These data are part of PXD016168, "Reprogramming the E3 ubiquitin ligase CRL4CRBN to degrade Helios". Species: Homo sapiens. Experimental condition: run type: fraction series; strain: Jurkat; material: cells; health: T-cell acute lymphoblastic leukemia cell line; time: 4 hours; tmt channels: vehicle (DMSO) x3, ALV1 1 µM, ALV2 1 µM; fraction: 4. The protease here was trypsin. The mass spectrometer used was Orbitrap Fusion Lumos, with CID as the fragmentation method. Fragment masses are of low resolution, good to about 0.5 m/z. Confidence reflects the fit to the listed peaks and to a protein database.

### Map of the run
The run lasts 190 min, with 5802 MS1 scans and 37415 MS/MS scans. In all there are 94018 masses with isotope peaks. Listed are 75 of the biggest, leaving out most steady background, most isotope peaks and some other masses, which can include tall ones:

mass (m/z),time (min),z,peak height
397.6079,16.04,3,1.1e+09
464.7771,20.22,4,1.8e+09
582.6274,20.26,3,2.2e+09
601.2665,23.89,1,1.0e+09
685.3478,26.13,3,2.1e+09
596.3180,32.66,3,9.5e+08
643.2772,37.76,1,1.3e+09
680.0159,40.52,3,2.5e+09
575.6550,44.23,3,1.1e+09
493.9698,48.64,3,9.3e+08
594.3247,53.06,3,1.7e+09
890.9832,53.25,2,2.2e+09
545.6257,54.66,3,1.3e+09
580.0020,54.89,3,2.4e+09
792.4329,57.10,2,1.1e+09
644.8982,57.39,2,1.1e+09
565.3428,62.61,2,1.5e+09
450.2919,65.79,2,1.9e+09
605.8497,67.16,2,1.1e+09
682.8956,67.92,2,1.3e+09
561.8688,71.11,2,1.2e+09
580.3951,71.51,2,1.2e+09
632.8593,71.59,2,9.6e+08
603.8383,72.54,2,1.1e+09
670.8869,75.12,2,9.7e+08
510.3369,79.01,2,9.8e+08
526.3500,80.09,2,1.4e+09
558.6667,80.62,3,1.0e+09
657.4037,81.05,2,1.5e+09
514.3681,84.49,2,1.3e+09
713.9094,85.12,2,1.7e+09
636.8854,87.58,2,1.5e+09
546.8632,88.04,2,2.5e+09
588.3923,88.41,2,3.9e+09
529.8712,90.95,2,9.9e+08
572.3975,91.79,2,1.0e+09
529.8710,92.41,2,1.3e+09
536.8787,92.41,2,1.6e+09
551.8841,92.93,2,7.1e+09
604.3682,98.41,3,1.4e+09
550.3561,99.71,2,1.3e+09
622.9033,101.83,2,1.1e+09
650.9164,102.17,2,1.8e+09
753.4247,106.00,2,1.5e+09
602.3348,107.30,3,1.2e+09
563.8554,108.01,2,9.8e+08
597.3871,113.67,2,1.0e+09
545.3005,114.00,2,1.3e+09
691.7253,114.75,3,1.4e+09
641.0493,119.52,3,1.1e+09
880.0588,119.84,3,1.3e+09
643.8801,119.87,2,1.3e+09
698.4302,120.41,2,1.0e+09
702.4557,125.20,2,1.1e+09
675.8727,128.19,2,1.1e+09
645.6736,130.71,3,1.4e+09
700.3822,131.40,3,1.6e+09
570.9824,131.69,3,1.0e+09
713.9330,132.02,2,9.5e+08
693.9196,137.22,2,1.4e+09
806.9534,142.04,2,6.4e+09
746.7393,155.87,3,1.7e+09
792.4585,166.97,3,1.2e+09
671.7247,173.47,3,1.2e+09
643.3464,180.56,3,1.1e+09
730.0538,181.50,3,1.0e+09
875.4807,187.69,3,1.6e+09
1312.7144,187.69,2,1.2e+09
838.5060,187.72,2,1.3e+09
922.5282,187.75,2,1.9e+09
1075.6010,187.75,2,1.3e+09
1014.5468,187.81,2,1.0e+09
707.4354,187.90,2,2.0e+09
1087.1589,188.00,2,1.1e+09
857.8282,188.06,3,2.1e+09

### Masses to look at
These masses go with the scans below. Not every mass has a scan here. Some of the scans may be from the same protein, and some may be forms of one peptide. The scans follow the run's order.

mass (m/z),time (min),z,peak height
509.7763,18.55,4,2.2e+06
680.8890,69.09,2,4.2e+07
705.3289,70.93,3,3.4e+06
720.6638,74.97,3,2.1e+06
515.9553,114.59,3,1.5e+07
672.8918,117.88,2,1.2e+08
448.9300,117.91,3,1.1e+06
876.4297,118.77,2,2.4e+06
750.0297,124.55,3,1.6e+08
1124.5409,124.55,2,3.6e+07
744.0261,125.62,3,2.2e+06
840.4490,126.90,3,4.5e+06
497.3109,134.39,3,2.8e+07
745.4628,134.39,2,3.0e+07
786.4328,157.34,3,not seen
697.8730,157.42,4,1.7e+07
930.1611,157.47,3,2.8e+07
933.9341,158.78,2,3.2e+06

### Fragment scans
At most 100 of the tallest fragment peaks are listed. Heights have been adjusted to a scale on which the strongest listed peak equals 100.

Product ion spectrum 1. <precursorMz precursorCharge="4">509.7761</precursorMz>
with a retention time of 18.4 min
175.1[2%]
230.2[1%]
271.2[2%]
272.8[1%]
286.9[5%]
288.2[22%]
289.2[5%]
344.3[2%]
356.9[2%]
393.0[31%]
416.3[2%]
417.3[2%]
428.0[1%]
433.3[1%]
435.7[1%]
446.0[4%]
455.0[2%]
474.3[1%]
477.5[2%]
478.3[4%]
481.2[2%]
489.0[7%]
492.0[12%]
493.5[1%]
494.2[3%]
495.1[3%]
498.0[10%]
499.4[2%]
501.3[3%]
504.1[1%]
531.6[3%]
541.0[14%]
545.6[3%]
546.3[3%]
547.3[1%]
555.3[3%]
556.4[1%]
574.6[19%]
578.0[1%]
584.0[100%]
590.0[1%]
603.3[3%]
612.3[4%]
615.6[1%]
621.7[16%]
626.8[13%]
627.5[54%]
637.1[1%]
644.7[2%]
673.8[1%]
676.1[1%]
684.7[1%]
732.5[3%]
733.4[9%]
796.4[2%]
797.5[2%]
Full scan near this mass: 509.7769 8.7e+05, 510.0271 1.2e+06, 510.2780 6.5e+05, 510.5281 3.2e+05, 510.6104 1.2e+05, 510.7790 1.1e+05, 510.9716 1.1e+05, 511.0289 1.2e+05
Ion assignments: 175.1 y1 +R | 288.2 y2 +L | 732.5 y6 | 545.6 y7^2+ +K[TMT6plex] | 626.8 y8^2+ +Y | 286.9 b3^2+ +[TMT6plex]-GER | 393.0 b5^2+ +PD | 498.0 b9^3+ | 621.7 b12^3+ +EEL | 555.3 b3-NH3 | 541.0 b10^3+ or y11^3+ | 584.0 b11^3+ or y12^3+ | 556.4 b3-NH3 iso1
Proposed peptides:
* [TMT6plex]-GERPDYK[TMT6plex]GEEELR (prob. 99%)

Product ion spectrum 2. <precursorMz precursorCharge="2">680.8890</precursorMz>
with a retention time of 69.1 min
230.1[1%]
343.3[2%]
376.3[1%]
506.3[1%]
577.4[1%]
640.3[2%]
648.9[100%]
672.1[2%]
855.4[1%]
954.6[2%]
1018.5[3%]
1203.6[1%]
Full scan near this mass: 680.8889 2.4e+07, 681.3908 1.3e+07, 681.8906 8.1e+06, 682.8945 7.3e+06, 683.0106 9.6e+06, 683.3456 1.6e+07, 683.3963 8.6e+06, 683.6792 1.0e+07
Ion assignments: 376.3 y1 +K[TMT6plex] | 1018.5 y6 | 343.3 b1 +[TMT6plex]-I | 577.4 b3 +YA | 672.1 prec-H2O^2+
Proposed peptides:
* [TMT6plex]-IYANM[Oxidation]FK[TMT6plex] (prob. 90%)

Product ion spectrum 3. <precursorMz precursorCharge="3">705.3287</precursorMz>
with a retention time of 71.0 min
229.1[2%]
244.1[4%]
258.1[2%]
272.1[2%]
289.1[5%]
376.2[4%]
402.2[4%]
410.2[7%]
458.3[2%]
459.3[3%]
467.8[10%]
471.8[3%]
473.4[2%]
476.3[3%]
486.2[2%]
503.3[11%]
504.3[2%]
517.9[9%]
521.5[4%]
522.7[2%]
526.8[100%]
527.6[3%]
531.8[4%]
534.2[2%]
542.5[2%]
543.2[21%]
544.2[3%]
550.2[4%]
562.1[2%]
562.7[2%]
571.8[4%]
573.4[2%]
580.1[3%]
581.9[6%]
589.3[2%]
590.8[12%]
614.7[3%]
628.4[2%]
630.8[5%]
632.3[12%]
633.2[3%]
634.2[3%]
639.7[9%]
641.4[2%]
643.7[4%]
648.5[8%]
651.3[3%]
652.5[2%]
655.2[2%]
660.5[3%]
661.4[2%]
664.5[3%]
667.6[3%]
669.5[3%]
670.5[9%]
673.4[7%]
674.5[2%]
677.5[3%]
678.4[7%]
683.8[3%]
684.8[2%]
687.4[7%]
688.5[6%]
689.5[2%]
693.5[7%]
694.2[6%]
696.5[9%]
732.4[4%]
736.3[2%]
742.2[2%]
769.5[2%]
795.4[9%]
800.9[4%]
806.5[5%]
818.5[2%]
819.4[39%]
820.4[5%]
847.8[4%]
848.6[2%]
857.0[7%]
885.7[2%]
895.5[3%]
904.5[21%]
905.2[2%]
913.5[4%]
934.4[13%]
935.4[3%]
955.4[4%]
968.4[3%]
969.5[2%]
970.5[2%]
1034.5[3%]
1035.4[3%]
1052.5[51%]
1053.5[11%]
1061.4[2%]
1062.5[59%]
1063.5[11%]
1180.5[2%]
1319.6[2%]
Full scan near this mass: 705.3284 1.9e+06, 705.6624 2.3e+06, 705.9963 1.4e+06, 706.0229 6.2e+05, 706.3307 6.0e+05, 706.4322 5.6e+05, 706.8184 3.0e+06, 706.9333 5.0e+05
Ion assignments: 289.1 y2 +NR | 402.2 y3 +I | 503.3 y4 +T | 632.3 y5 +E | 795.4 y6 +Y | 955.4 y7 +C[Carbamidomethyl] | 1052.5 y8 +P | 526.8 y8^2+ | 590.8 y9^2+ +Q | 648.5 y10^2+ +D | 543.2 b3 +[TMT6plex]-TD[Dehydrated]D | 819.4 b5 +YL | 934.4 b6 +D | 467.8 b6^2+ | 1062.5 b7 +Q | 531.8 b7^2+ | 1319.6 b9 +PC[Carbamidomethyl] | 806.5 b11^2+ +YE | 857.0 b12^2+ +T | 913.5 b13^2+ +I | 517.9 y8-H2O^2+ | 904.5 b13-H2O^2+ | 639.7 y10-NH3^2+ or y10-H2O^2+ | 504.3 y4 iso1 | 544.2 b3 iso1 | 633.2 y5 iso1 | 820.4 b5 iso1 | 935.4 b6 iso1 | 1053.5 y8 iso1 | 1063.5 b7 iso1
Proposed peptides:
* [TMT6plex]-TD[Dehydrated]DYLDQPC[Carbamidomethyl]YETINR (prob. 35%)
* [TMT6plex]-TDD[Dehydrated]YLDQPC[Carbamidomethyl]YETINR (prob. 35%)
* [TMT6plex]-T[Dehydrated]DDYLDQPC[Carbamidomethyl]YETINR (prob. 20%)
The peaks do not settle the modification site.

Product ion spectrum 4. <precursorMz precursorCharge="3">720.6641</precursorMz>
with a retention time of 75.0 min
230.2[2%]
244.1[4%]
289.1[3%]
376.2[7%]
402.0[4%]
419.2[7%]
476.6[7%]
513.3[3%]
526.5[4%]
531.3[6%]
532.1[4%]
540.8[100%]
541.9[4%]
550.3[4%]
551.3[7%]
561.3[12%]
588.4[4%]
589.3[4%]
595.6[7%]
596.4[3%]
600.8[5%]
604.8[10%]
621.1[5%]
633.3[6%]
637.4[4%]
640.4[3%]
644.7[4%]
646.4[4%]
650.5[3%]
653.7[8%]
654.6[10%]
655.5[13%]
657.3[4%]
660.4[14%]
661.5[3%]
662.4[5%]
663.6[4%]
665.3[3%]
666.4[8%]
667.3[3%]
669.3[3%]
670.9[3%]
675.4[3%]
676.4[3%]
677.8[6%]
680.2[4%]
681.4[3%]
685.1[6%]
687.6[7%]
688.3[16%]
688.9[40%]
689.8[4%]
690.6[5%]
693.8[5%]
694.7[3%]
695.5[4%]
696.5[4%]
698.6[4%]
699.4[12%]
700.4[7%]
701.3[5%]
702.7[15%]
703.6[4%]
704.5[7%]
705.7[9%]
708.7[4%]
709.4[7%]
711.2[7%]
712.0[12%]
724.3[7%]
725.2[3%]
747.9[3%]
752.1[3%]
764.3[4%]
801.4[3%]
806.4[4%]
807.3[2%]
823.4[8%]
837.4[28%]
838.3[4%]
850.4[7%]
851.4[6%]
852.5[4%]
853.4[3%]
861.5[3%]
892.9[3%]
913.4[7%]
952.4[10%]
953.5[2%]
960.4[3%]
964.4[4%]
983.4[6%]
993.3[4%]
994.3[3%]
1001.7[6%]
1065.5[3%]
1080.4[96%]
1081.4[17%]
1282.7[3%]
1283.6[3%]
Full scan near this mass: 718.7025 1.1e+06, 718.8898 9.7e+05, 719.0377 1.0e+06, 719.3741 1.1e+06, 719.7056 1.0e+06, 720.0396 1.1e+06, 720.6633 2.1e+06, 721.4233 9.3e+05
Ion assignments: 289.1 y2 +NR | 531.3 y4 +T[Formyl]I | 660.4 y5 +E | 823.4 y6 +Y | 983.4 y7 +C[Carbamidomethyl] | 604.8 y9^2+ +QP | 561.3 b3 +[TMT6plex]-TDD | 724.3 b4 +Y | 837.4 b5 +L | 952.4 b6 +D | 513.3 y4-H2O | 540.8 y8^2+ or b7^2+ | 1080.4 y8 or b7 | 661.5 y5 iso1 | 725.2 b4 iso1 | 838.3 b5 iso1 | 953.5 b6 iso1
Proposed peptides:
* [TMT6plex]-TDDYLDQPC[Carbamidomethyl]YET[Formyl]INR (prob. 90%)

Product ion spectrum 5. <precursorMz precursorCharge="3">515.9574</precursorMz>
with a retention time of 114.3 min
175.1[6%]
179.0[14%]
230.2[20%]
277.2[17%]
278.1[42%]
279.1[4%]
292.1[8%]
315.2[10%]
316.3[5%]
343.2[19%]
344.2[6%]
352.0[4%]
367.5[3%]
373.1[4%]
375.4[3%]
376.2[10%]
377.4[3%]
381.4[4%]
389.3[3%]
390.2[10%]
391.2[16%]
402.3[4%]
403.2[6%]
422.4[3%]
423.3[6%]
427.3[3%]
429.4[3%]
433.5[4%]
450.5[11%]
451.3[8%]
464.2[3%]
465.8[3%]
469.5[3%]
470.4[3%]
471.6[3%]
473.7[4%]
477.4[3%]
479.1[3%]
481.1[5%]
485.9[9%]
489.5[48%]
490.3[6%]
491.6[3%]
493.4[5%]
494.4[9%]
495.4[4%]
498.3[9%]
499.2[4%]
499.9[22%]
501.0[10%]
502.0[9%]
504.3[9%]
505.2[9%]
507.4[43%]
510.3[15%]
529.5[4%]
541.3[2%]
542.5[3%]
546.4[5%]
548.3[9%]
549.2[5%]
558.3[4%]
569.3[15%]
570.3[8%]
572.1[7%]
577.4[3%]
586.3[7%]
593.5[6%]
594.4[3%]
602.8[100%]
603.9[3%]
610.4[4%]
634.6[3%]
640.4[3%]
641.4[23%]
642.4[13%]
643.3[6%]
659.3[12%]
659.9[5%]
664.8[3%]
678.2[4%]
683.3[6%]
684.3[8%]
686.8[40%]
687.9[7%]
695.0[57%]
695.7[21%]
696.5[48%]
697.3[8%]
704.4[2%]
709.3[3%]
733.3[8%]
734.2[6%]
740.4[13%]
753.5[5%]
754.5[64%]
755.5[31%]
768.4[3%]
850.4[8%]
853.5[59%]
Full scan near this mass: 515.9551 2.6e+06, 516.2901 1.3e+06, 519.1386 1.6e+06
Ion assignments: no assignments
Proposed peptides: none found

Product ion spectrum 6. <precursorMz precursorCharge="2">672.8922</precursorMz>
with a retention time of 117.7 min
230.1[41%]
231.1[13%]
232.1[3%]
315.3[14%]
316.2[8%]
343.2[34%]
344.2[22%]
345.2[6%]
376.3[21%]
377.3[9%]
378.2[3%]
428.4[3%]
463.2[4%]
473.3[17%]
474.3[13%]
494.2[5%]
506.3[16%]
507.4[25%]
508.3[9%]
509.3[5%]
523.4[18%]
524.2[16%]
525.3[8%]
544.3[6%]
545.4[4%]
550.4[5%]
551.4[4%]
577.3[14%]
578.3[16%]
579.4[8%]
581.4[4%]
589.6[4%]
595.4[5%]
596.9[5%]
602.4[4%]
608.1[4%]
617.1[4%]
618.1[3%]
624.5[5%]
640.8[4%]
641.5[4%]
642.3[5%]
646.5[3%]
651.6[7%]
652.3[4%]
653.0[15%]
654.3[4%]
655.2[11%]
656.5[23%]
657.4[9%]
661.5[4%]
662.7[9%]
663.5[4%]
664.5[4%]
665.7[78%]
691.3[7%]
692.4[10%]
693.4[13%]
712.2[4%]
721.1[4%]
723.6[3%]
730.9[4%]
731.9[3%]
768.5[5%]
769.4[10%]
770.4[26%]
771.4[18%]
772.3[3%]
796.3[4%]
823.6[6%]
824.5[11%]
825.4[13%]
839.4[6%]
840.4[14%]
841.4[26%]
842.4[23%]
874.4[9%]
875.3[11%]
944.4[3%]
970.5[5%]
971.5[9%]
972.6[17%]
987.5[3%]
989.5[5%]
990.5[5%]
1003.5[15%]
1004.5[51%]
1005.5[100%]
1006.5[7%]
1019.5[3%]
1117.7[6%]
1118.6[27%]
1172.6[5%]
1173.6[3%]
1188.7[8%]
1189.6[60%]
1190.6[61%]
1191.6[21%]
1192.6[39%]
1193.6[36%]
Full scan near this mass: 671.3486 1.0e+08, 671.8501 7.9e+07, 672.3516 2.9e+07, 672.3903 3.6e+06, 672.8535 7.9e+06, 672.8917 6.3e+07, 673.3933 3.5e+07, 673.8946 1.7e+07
Compared with scan 2, this peptide measures about 15.99 Da lighter. Shared peaks include scan 2's b1, b3 and y1.
Ion assignments: 376.3 y1 +K[TMT6plex] | 523.4 y2 +F | 654.3 y3 +M | 768.5 y4 +N | 839.4 y5 +A | 343.2 b1 +[TMT6plex]-I | 506.3 b2 +Y | 577.3 b3 +A | 691.3 b4 +N | 315.3 a1
Proposed peptides:
* [TMT6plex]-IYANMFK[TMT6plex] (prob. 90%)

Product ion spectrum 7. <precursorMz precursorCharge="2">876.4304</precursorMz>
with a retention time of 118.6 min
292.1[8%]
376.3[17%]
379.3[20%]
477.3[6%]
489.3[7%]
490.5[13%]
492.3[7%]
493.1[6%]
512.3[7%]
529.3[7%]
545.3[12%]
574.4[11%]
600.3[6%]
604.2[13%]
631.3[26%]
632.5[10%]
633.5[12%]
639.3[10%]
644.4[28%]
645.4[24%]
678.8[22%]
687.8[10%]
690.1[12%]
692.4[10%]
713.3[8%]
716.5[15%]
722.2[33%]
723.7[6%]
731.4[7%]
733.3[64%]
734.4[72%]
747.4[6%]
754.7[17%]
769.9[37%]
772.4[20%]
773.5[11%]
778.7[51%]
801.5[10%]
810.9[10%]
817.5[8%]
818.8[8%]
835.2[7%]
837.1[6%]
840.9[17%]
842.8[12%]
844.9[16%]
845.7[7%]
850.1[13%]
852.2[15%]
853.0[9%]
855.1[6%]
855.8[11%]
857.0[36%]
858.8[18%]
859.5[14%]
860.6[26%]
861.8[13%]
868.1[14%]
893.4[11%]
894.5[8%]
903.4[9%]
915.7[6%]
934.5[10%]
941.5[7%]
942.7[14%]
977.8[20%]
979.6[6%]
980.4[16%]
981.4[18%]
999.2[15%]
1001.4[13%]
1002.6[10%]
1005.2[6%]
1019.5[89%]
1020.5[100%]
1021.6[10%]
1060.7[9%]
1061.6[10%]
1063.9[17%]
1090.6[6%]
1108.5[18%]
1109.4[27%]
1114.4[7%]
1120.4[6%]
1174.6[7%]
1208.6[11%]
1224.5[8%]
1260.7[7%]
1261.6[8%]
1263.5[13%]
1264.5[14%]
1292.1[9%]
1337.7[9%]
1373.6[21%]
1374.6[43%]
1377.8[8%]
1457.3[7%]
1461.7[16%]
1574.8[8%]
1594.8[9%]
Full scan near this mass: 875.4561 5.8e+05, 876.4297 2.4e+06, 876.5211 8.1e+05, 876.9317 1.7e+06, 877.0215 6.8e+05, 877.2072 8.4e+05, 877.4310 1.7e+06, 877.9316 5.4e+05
Ion assignments: 292.1 y2 +LC[Carbamidomethyl] | 379.3 y3 +S | 492.3 y4 +L | 733.3 y7 +PGS | 893.4 y8 +C[Carbamidomethyl] | 980.4 y9 +S | 1108.5 y10 +Q | 545.3 b3 +[TMT6plex]-DSL | 644.4 b4 +V | 772.4 b5 +Q | 859.5 b6 +S | 1019.5 b7 +C[Carbamidomethyl] | 1260.7 b10 +PGS | 1373.6 b11 +L | 1090.6 y10-H2O | 1001.4 b7-H2O | 773.5 b5 iso1 | 1002.6 b7-H2O iso1
Proposed peptides:
* [TMT6plex]-DSLVQSC[Carbamidomethyl]PGSLSLC[Carbamidomethyl] (prob. 99%)

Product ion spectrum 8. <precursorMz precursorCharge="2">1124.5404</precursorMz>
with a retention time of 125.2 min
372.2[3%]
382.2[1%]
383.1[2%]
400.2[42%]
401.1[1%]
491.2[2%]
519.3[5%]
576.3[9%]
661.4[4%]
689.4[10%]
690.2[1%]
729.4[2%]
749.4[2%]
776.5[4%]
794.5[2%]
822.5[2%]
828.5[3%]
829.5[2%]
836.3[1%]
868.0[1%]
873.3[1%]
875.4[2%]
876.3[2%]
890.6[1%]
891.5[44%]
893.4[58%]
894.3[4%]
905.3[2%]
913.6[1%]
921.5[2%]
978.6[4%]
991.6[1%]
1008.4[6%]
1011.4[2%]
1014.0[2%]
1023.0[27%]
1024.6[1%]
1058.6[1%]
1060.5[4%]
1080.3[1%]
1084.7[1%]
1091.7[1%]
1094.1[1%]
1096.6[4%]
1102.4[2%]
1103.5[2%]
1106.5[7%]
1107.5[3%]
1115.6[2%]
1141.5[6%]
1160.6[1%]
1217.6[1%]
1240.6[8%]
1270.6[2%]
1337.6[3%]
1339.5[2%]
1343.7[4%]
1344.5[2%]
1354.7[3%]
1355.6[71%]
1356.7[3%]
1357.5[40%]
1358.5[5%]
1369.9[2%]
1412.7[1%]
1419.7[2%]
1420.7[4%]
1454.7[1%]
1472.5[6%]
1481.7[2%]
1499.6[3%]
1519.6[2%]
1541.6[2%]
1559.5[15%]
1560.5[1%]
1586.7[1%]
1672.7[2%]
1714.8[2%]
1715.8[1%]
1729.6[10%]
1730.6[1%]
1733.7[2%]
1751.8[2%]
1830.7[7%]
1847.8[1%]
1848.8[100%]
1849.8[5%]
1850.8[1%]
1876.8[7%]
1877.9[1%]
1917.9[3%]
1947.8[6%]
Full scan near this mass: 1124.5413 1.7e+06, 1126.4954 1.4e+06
Ion assignments: 400.2 y3 +PQR | 836.3 y7 | 893.4 y8 +G | 1008.4 y9 +D | 1270.6 y11 +YV | 1357.5 y12 +S | 1472.5 y13 +D | 1559.5 y14 +S | 1672.7 y15 +I | 1729.6 y16 +G | 1876.8 y17 +F | 1947.8 y18 +A | 372.2 b2 +[TMT6plex]-AA | 519.3 b3 +F | 576.3 b4 +G | 689.4 b5 +I | 776.5 b6 +S | 891.5 b7 +D | 978.6 b8 +S | 1141.5 b9 +Y | 1240.6 b10 +V | 1355.6 b11 +D | 1499.6 b13 +GS | 1586.7 b14 +S | 1733.7 b15 +F | 1848.8 b16 +D | 876.3 y8-NH3 | 1337.6 b11-H2O | 1830.7 b16-H2O | 491.2 a3 | 661.4 a5 | 1917.9 a17 | 1115.6 prec-H2O^2+ | 401.1 y3 iso1 | 690.2 b5 iso1 | 894.3 y8 iso1 | 1356.7 b11 iso1 | 1358.5 y12 iso1 | 1560.5 y14 iso1 | 1730.6 y16 iso1 | 1849.8 b16 iso1 | 1877.9 y17 iso1
Proposed peptides:
* [TMT6plex]-AAFGISDSYVDGSSFDPQR (prob. 99%)

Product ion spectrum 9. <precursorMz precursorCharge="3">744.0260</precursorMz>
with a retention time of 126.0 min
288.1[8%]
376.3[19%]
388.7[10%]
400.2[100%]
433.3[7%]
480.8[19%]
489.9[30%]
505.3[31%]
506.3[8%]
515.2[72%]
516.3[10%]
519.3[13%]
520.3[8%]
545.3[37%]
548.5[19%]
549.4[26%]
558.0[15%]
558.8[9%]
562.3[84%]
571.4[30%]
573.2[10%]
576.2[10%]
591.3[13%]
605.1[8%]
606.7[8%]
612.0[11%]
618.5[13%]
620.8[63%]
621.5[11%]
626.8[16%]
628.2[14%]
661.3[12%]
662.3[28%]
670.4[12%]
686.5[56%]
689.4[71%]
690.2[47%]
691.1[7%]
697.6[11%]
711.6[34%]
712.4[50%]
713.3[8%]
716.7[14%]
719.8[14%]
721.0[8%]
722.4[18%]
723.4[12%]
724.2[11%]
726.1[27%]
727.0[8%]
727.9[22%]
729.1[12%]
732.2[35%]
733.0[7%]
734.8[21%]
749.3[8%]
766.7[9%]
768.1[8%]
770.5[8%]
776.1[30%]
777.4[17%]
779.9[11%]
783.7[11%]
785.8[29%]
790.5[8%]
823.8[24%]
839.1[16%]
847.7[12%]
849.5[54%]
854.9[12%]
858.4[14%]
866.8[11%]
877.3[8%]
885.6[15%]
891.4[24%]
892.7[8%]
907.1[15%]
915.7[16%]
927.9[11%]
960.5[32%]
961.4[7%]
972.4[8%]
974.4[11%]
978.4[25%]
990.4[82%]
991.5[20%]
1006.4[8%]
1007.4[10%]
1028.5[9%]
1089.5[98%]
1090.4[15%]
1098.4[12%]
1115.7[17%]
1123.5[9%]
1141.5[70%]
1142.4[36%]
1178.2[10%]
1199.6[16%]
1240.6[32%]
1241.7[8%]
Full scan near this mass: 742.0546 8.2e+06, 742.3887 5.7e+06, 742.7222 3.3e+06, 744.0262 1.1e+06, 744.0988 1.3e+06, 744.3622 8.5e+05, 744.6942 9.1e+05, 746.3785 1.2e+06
Against scan 8, the neutral mass is about 18.01 Da lighter. The peaks in common include that scan's b3, b4, b5, b7, b8, b9, b10 and y3. Moved by the same mass: scan 8's y9 to 990.4.
Ion assignments: 400.2 y3 +PQR | 515.2 y4 +D | 662.3 y5 +F | 749.3 y6 +S | 990.4 y9 +D[Dehydrated]GS | 1089.5 y10 +V | 545.3 y10^2+ | 626.8 y11^2+ +Y | 670.4 y12^2+ +S | 727.9 y13^2+ +D | 519.3 b3 +[TMT6plex]-AAF | 576.2 b4 +G | 689.4 b5 +I | 891.4 b7 +SD | 978.4 b8 +S | 1141.5 b9 +Y | 571.4 b9^2+ | 1240.6 b10 +V | 620.8 b10^2+ | 858.4 b15^2+ | 1028.5 b18^2+ +DPQ | 960.5 b8-H2O | 1123.5 b9-H2O | 562.3 b9-H2O^2+ | 849.5 b15-H2O^2+ | 516.3 y4 iso1 | 961.4 b8-H2O iso1 | 991.5 y9 iso1 | 1090.4 y10 iso1 | 1142.4 b9 iso1 | 1241.7 b10 iso1
Proposed peptides:
* [TMT6plex]-AAFGISDSYVD[Dehydrated]GSSFDPQR (prob. 70%)
* [TMT6plex]-AAFGISDSYVDGS[Dehydrated]SFDPQR (prob. 15%)
The peaks do not settle the modification site.

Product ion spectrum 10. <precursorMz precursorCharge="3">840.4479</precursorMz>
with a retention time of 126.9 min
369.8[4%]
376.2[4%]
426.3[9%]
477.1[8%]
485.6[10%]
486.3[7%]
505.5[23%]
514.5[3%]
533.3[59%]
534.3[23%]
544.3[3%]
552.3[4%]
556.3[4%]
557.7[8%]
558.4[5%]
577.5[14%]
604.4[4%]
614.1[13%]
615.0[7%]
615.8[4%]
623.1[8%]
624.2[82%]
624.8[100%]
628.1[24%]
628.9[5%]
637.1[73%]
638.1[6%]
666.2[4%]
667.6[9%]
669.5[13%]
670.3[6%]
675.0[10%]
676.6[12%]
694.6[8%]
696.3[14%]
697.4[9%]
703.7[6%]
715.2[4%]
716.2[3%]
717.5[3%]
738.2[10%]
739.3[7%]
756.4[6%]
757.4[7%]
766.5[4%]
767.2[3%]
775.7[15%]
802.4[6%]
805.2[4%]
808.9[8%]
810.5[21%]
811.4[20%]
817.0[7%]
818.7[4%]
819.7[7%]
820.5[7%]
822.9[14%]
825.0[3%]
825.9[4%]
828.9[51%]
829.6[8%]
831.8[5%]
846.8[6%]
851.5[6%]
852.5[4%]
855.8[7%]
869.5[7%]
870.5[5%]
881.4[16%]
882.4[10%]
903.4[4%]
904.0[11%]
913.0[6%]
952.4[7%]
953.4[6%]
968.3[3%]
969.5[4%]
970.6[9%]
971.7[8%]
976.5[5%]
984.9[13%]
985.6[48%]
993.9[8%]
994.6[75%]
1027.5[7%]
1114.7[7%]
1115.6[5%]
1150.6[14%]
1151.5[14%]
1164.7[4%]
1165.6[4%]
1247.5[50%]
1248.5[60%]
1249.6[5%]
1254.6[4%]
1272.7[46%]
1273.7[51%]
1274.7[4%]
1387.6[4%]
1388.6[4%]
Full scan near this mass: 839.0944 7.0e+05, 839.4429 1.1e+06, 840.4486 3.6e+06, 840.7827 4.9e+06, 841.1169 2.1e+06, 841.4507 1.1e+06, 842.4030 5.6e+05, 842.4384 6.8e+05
Ion assignments: 533.3 y5 | 696.3 y6 +Y | 810.5 y7 +N | 881.4 y8 +A | 952.4 y9 +A | 1150.6 y11 +PT | 1247.5 y12 +P | 624.2 y12^2+ | 675.0 y13^2+ +T | 825.9 y17^2+ | 556.3 b4 | 669.5 b5 +L | 756.4 b6 +S | 869.5 b7 +L | 970.6 b8 +T | 1027.5 b9 +G | 1114.7 b10 +S | 1272.7 b12 +GT | 637.1 b12^2+ | 851.5 b7-H2O | 628.1 b12-H2O^2+ | 676.6 b13-H2O^2+ | 775.7 y16^2+ or b15-H2O^2+ | 534.3 y5 iso1 | 670.3 b5 iso1 | 852.5 b7-H2O iso1 | 870.5 b7 iso1 | 1115.6 b10 iso1
Proposed peptides:
* [TMT6plex]-ALAALSLTGSGTPPTAANYPSSSR (prob. 99%)

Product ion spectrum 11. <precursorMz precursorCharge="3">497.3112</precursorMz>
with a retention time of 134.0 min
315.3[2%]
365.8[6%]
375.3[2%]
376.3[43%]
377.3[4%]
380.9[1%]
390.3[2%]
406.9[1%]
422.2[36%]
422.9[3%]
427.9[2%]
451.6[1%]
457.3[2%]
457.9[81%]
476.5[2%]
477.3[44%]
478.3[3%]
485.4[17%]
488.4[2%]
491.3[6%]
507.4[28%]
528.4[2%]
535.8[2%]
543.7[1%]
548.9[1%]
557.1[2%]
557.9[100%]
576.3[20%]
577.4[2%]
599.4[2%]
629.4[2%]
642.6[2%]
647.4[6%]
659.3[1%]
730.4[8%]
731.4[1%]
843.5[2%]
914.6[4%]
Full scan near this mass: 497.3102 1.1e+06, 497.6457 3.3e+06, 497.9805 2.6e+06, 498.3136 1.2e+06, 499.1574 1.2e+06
Ion assignments: 376.3 y1 +K[TMT6plex] | 477.3 y2 +T | 576.3 y3 +V | 647.4 y4 +A | 659.3 b5 | 730.4 b6 +A | 365.8 b6^2+ | 843.5 b7 +L | 422.2 b7^2+ | 914.6 b8 +A | 457.9 b8^2+ | 507.4 b9^2+ +V | 557.9 b10^2+ +T | 629.4 y4-H2O | 457.3 b3-H2O | 491.3 prec-H2O^3+ | 377.3 y1 iso1 | 478.3 y2 iso1 | 577.4 y3 iso1 | 731.4 b6 iso1
Proposed peptides:
* [TMT6plex]-GGMALALAVTK[TMT6plex] (prob. 99%)

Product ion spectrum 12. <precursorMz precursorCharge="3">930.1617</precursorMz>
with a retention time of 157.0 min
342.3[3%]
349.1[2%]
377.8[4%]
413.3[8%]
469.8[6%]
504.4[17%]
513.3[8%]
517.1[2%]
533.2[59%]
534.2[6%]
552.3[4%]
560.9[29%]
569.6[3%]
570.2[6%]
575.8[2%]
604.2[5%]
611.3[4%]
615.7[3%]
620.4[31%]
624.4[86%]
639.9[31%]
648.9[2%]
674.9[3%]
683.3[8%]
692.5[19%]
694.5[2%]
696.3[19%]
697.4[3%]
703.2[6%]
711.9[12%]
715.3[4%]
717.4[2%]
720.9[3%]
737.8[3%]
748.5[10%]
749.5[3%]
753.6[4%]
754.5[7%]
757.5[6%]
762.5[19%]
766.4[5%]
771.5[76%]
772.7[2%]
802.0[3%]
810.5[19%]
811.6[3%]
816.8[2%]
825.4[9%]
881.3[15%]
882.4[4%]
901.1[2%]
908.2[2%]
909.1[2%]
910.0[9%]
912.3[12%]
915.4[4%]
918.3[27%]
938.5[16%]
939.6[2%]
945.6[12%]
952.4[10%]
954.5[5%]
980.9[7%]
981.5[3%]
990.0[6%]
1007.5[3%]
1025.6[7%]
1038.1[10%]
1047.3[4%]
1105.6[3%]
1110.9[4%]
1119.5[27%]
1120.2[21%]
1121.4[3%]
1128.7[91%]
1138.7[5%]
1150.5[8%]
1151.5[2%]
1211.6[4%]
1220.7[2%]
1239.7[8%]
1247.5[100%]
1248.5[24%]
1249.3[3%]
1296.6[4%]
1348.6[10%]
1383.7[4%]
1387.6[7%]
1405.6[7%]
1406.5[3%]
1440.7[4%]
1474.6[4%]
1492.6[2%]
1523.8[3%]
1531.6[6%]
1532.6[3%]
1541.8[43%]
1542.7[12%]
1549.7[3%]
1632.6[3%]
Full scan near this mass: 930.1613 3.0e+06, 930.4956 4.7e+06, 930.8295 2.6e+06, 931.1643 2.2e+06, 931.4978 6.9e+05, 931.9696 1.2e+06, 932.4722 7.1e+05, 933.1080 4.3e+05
Relative to scan 10, this peptide measures about 269.14 Da heavier. The peaks in common include that scan's y6, y7, y8, y9, y11, y12, y12^2+ and y13^2+. Shifted by that mass: scan 10's b4 to 825.4 (b7 here), b5 to 938.5 (b8 here), b6 to 1025.6 (b9 here), b7 to 1138.7 (b10 here), b8 to 1239.7 (b11 here).
Ion assignments: 349.1 y3 +SSR | 533.2 y5 +PS | 696.3 y6 +Y | 810.5 y7 +N | 881.3 y8 +A | 952.4 y9 +A | 1150.5 y11 +PT | 1247.5 y12 +P | 624.4 y12^2+ | 1348.6 y13 +T | 674.9 y13^2+ | 1405.6 y14 +G | 703.2 y14^2+ | 1492.6 y15 +S | 1549.7 y16 +G | 570.2 b4 | 754.5 b6 +LA | 825.4 b7 +A | 938.5 b8 +L | 1025.6 b9 +S | 1138.7 b10 +L | 1239.7 b11 +T | 620.4 b11^2+ | 1296.6 b12 +G | 692.5 b13^2+ +S | 1440.7 b14 +G | 720.9 b14^2+ | 1541.8 b15 +T | 771.5 b15^2+ | 954.5 b19^2+ | 990.0 b20^2+ +A | 1128.7 b22^2+ +NY | 1474.6 y15-H2O | 552.3 b4-H2O | 1007.5 b9-H2O | 711.9 b14-H2O^2+ | 762.5 b15-H2O^2+ | 910.0 b18-H2O^2+ | 945.6 b19-H2O^2+ | 1038.1 b21-H2O^2+ | 1119.5 b22-H2O^2+ | 683.3 b5 or b13-H2O^2+ | 534.2 y5 iso1 | 697.4 y6 iso1 | 811.6 y7 iso1 | 939.6 b8 iso1 | 1151.5 y11 iso1 | 1248.5 y12 iso1 | 1406.5 y14 iso1 | 1542.7 b15 iso1
Proposed peptides:
* [TMT6plex]-TPAALAALSLTGSGTPPTAANYPSSSR (prob. 99%)

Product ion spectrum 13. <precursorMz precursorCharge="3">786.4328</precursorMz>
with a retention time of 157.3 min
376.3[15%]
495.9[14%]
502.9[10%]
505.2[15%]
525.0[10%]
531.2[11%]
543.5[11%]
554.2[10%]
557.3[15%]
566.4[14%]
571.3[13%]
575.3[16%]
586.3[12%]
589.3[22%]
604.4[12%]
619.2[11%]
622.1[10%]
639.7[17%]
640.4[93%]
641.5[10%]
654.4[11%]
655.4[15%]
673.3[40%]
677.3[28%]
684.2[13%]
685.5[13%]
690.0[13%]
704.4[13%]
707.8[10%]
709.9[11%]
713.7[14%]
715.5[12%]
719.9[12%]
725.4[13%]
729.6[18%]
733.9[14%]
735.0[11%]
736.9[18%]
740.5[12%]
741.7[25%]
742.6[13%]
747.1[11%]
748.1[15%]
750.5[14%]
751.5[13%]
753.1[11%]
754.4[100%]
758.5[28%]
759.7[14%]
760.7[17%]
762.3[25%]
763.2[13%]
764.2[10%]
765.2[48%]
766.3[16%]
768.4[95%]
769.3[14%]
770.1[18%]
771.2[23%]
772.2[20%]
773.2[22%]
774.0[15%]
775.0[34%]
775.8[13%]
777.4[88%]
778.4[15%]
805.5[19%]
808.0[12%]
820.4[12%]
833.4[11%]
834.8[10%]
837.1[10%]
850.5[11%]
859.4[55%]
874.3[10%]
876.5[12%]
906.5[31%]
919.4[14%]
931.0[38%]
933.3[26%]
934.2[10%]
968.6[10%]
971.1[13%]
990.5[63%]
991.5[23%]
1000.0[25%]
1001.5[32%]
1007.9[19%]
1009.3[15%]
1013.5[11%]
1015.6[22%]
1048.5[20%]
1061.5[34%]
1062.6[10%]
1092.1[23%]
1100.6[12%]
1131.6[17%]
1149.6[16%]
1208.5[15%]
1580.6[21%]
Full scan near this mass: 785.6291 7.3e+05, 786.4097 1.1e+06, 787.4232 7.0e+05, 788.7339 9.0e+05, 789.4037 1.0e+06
Ion assignments: 640.4 y6 | 777.4 y7 +H | 876.5 y8 +V | 990.5 y10 +GG | 495.9 y10^2+ | 1061.5 y11 +A | 531.2 y11^2+ | 655.4 y13^2+ +TF | 719.9 y14^2+ +E | 1007.9 y19^2+ | 589.3 b3 +[TMT6plex]-IVF | 805.5 b5 +TD | 919.4 b6 +N | 1048.5 b7 +E | 1149.6 b8 +T | 859.4 b14^2+ | 1000.0 b17^2+ +PAI | 1092.1 b19^2+ +AL | 571.3 b3-H2O | 641.5 y6 iso1 | 778.4 y7 iso1 | 991.5 y10 iso1 | 1062.6 y11 iso1
Proposed peptides:
* [TMT6plex]-IVFTDNETFAGGVHPAIALR (prob. 99%)

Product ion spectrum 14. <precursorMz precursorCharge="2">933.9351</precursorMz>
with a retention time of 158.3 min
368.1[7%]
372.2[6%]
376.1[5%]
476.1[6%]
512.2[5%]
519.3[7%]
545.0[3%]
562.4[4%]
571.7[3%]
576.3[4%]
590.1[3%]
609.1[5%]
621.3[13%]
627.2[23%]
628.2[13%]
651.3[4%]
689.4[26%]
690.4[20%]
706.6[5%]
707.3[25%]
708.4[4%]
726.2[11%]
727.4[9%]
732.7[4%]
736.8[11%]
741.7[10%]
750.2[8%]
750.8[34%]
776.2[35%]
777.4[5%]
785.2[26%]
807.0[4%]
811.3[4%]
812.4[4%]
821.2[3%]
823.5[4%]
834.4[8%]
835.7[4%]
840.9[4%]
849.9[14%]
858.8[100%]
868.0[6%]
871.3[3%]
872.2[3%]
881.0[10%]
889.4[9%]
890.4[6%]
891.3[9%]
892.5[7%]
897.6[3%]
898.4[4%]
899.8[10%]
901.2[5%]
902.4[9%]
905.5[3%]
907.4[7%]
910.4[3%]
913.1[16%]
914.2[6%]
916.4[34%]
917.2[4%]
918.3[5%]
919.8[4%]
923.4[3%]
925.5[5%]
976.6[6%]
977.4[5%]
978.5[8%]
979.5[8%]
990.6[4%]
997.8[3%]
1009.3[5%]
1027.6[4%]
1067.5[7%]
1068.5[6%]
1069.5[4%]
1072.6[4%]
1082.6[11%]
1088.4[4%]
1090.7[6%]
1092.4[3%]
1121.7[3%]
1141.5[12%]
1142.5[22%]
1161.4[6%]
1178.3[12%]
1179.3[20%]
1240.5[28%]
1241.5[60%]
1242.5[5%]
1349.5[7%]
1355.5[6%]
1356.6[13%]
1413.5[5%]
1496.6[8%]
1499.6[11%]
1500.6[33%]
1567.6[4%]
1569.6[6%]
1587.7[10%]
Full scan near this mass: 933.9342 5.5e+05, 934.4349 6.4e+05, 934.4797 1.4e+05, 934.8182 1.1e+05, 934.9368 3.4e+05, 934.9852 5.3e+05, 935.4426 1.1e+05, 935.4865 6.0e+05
Against scan 8, this peptide measures about 381.21 Da lighter. Shared peaks include scan 8's b5, b6, b7, b8, b9, b10, b11 and b13. Shifted by that mass: scan 8's y8 to 512.2 (y5 here), y9 to 627.2 (y6 here), y11 to 889.4 (y8 here), y14 to 1178.3 (y11 here).
Ion assignments: 368.1 y3 +SFD | 512.2 y5 +GS | 627.2 y6 +D | 726.2 y7 +V | 889.4 y8 +Y | 1178.3 y11 +SDS | 372.2 b2 +[TMT6plex]-AA | 519.3 b3 +F | 576.3 b4 +G | 689.4 b5 +I | 776.2 b6 +S | 891.3 b7 +D | 978.5 b8 +S | 1141.5 b9 +Y | 1240.5 b10 +V | 1355.5 b11 +D | 1499.6 b13 +GS | 609.1 y6-H2O | 871.3 y8-H2O | 777.4 b6 iso1 | 890.4 y8 iso1
Proposed peptides:
* [TMT6plex]-AAFGISDSYVDGSSFD (prob. 99%)

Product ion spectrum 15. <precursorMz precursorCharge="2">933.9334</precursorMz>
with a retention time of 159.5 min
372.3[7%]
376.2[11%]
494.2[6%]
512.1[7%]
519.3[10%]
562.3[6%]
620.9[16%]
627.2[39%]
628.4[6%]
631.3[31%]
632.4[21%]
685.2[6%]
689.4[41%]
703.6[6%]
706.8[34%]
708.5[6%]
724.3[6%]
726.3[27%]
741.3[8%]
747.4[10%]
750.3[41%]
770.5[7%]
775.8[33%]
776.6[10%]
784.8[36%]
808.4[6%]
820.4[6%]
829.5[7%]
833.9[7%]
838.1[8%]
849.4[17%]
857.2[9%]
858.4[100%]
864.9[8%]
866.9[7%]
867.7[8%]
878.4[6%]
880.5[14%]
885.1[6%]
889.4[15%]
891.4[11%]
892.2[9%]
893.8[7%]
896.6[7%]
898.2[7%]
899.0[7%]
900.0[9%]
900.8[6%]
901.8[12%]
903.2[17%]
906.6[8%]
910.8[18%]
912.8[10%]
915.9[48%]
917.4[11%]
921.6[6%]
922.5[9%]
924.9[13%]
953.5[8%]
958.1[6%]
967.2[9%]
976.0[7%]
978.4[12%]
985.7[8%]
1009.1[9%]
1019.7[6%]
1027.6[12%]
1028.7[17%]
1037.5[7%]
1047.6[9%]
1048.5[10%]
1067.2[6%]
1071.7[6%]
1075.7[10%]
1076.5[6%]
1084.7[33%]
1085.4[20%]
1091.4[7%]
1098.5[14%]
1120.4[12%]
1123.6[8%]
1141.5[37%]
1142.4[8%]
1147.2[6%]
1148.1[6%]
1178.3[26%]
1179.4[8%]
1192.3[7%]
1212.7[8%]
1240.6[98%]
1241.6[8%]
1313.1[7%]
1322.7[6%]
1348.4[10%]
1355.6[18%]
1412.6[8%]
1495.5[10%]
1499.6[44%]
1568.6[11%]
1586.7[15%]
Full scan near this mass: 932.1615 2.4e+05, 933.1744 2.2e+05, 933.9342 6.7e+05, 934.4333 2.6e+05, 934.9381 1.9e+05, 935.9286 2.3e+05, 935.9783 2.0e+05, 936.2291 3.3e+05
The same precursor as scan 14. Recurring here: that scan's b10, b11, b13, y5, y6, y7, y8 and y11.
Ion assignments: 512.1 y5 | 627.2 y6 +D | 726.3 y7 +V | 889.4 y8 +Y | 1091.4 y10 +DS | 1178.3 y11 +S | 1348.4 y13 +GI | 1495.5 y14 +F | 372.3 b2 +[TMT6plex]-AA | 519.3 b3 +F | 689.4 b5 +GI | 891.4 b7 +SD | 978.4 b8 +S | 1141.5 b9 +Y | 1240.6 b10 +V | 1355.6 b11 +D | 1412.6 b12 +G | 1499.6 b13 +S | 1586.7 b14 +S | 494.2 y5-H2O | 1568.6 b14-H2O | 924.9 prec-H2O^2+ | 1142.4 b9 iso1 | 1179.4 y11 iso1 | 1241.6 b10 iso1
Proposed peptides:
* [TMT6plex]-AAFGISDSYVDGSSFD (prob. 99%)

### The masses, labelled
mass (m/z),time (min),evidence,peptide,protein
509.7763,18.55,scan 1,[TMT6plex]-GERPDYK[TMT6plex]GEEELR,SRRM2
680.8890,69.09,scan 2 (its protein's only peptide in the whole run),[TMT6plex]-IYANM[Oxidation]FK[TMT6plex],FKBP5 (rests on one peptide)
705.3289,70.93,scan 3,[TMT6plex]-TD[Dehydrated]DYLDQPC[Carbamidomethyl]YETINR (site uncertain),GDI2
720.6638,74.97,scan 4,[TMT6plex]-TDDYLDQPC[Carbamidomethyl]YET[Formyl]INR,GDI2
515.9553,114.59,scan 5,unknown,-
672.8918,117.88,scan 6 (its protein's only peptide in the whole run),[TMT6plex]-IYANMFK[TMT6plex],FKBP5 (rests on one peptide)
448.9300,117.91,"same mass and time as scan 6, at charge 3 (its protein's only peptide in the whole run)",[TMT6plex]-IYANMFK[TMT6plex],FKBP5 (rests on one peptide)
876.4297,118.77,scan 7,[TMT6plex]-DSLVQSC[Carbamidomethyl]PGSLSLC[Carbamidomethyl],SRRM2
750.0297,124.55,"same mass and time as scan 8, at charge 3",[TMT6plex]-AAFGISDSYVDGSSFDPQR,SRRM2
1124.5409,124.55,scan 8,[TMT6plex]-AAFGISDSYVDGSSFDPQR,SRRM2
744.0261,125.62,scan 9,[TMT6plex]-AAFGISDSYVD[Dehydrated]GSSFDPQR (site uncertain),SRRM2
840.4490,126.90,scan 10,[TMT6plex]-ALAALSLTGSGTPPTAANYPSSSR,SRRM2
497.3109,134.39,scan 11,[TMT6plex]-GGMALALAVTK[TMT6plex],RO60
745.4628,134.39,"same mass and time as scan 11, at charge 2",[TMT6plex]-GGMALALAVTK[TMT6plex],RO60
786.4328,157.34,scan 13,[TMT6plex]-IVFTDNETFAGGVHPAIALR,RO60
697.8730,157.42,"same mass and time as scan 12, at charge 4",[TMT6plex]-TPAALAALSLTGSGTPPTAANYPSSSR,SRRM2
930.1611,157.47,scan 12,[TMT6plex]-TPAALAALSLTGSGTPPTAANYPSSSR,SRRM2
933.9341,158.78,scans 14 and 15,[TMT6plex]-AAFGISDSYVDGSSFD,SRRM2

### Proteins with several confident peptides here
- Scans 1, 7, 8, 9, 10, 12, 14 and 15: 6 peptides of Serine/arginine repetitive matrix protein 2 (SRRM2, Q9UQ35). These scans cover residues 31-43, 137-155, 1023-1036 and 2302-2328 of its 2752 residues.
- Scans 11 and 13: 2 peptides of RNA-binding protein RO60 (RO60, P10155). These scans cover residues 160-170 and 465-484 of its 538 residues.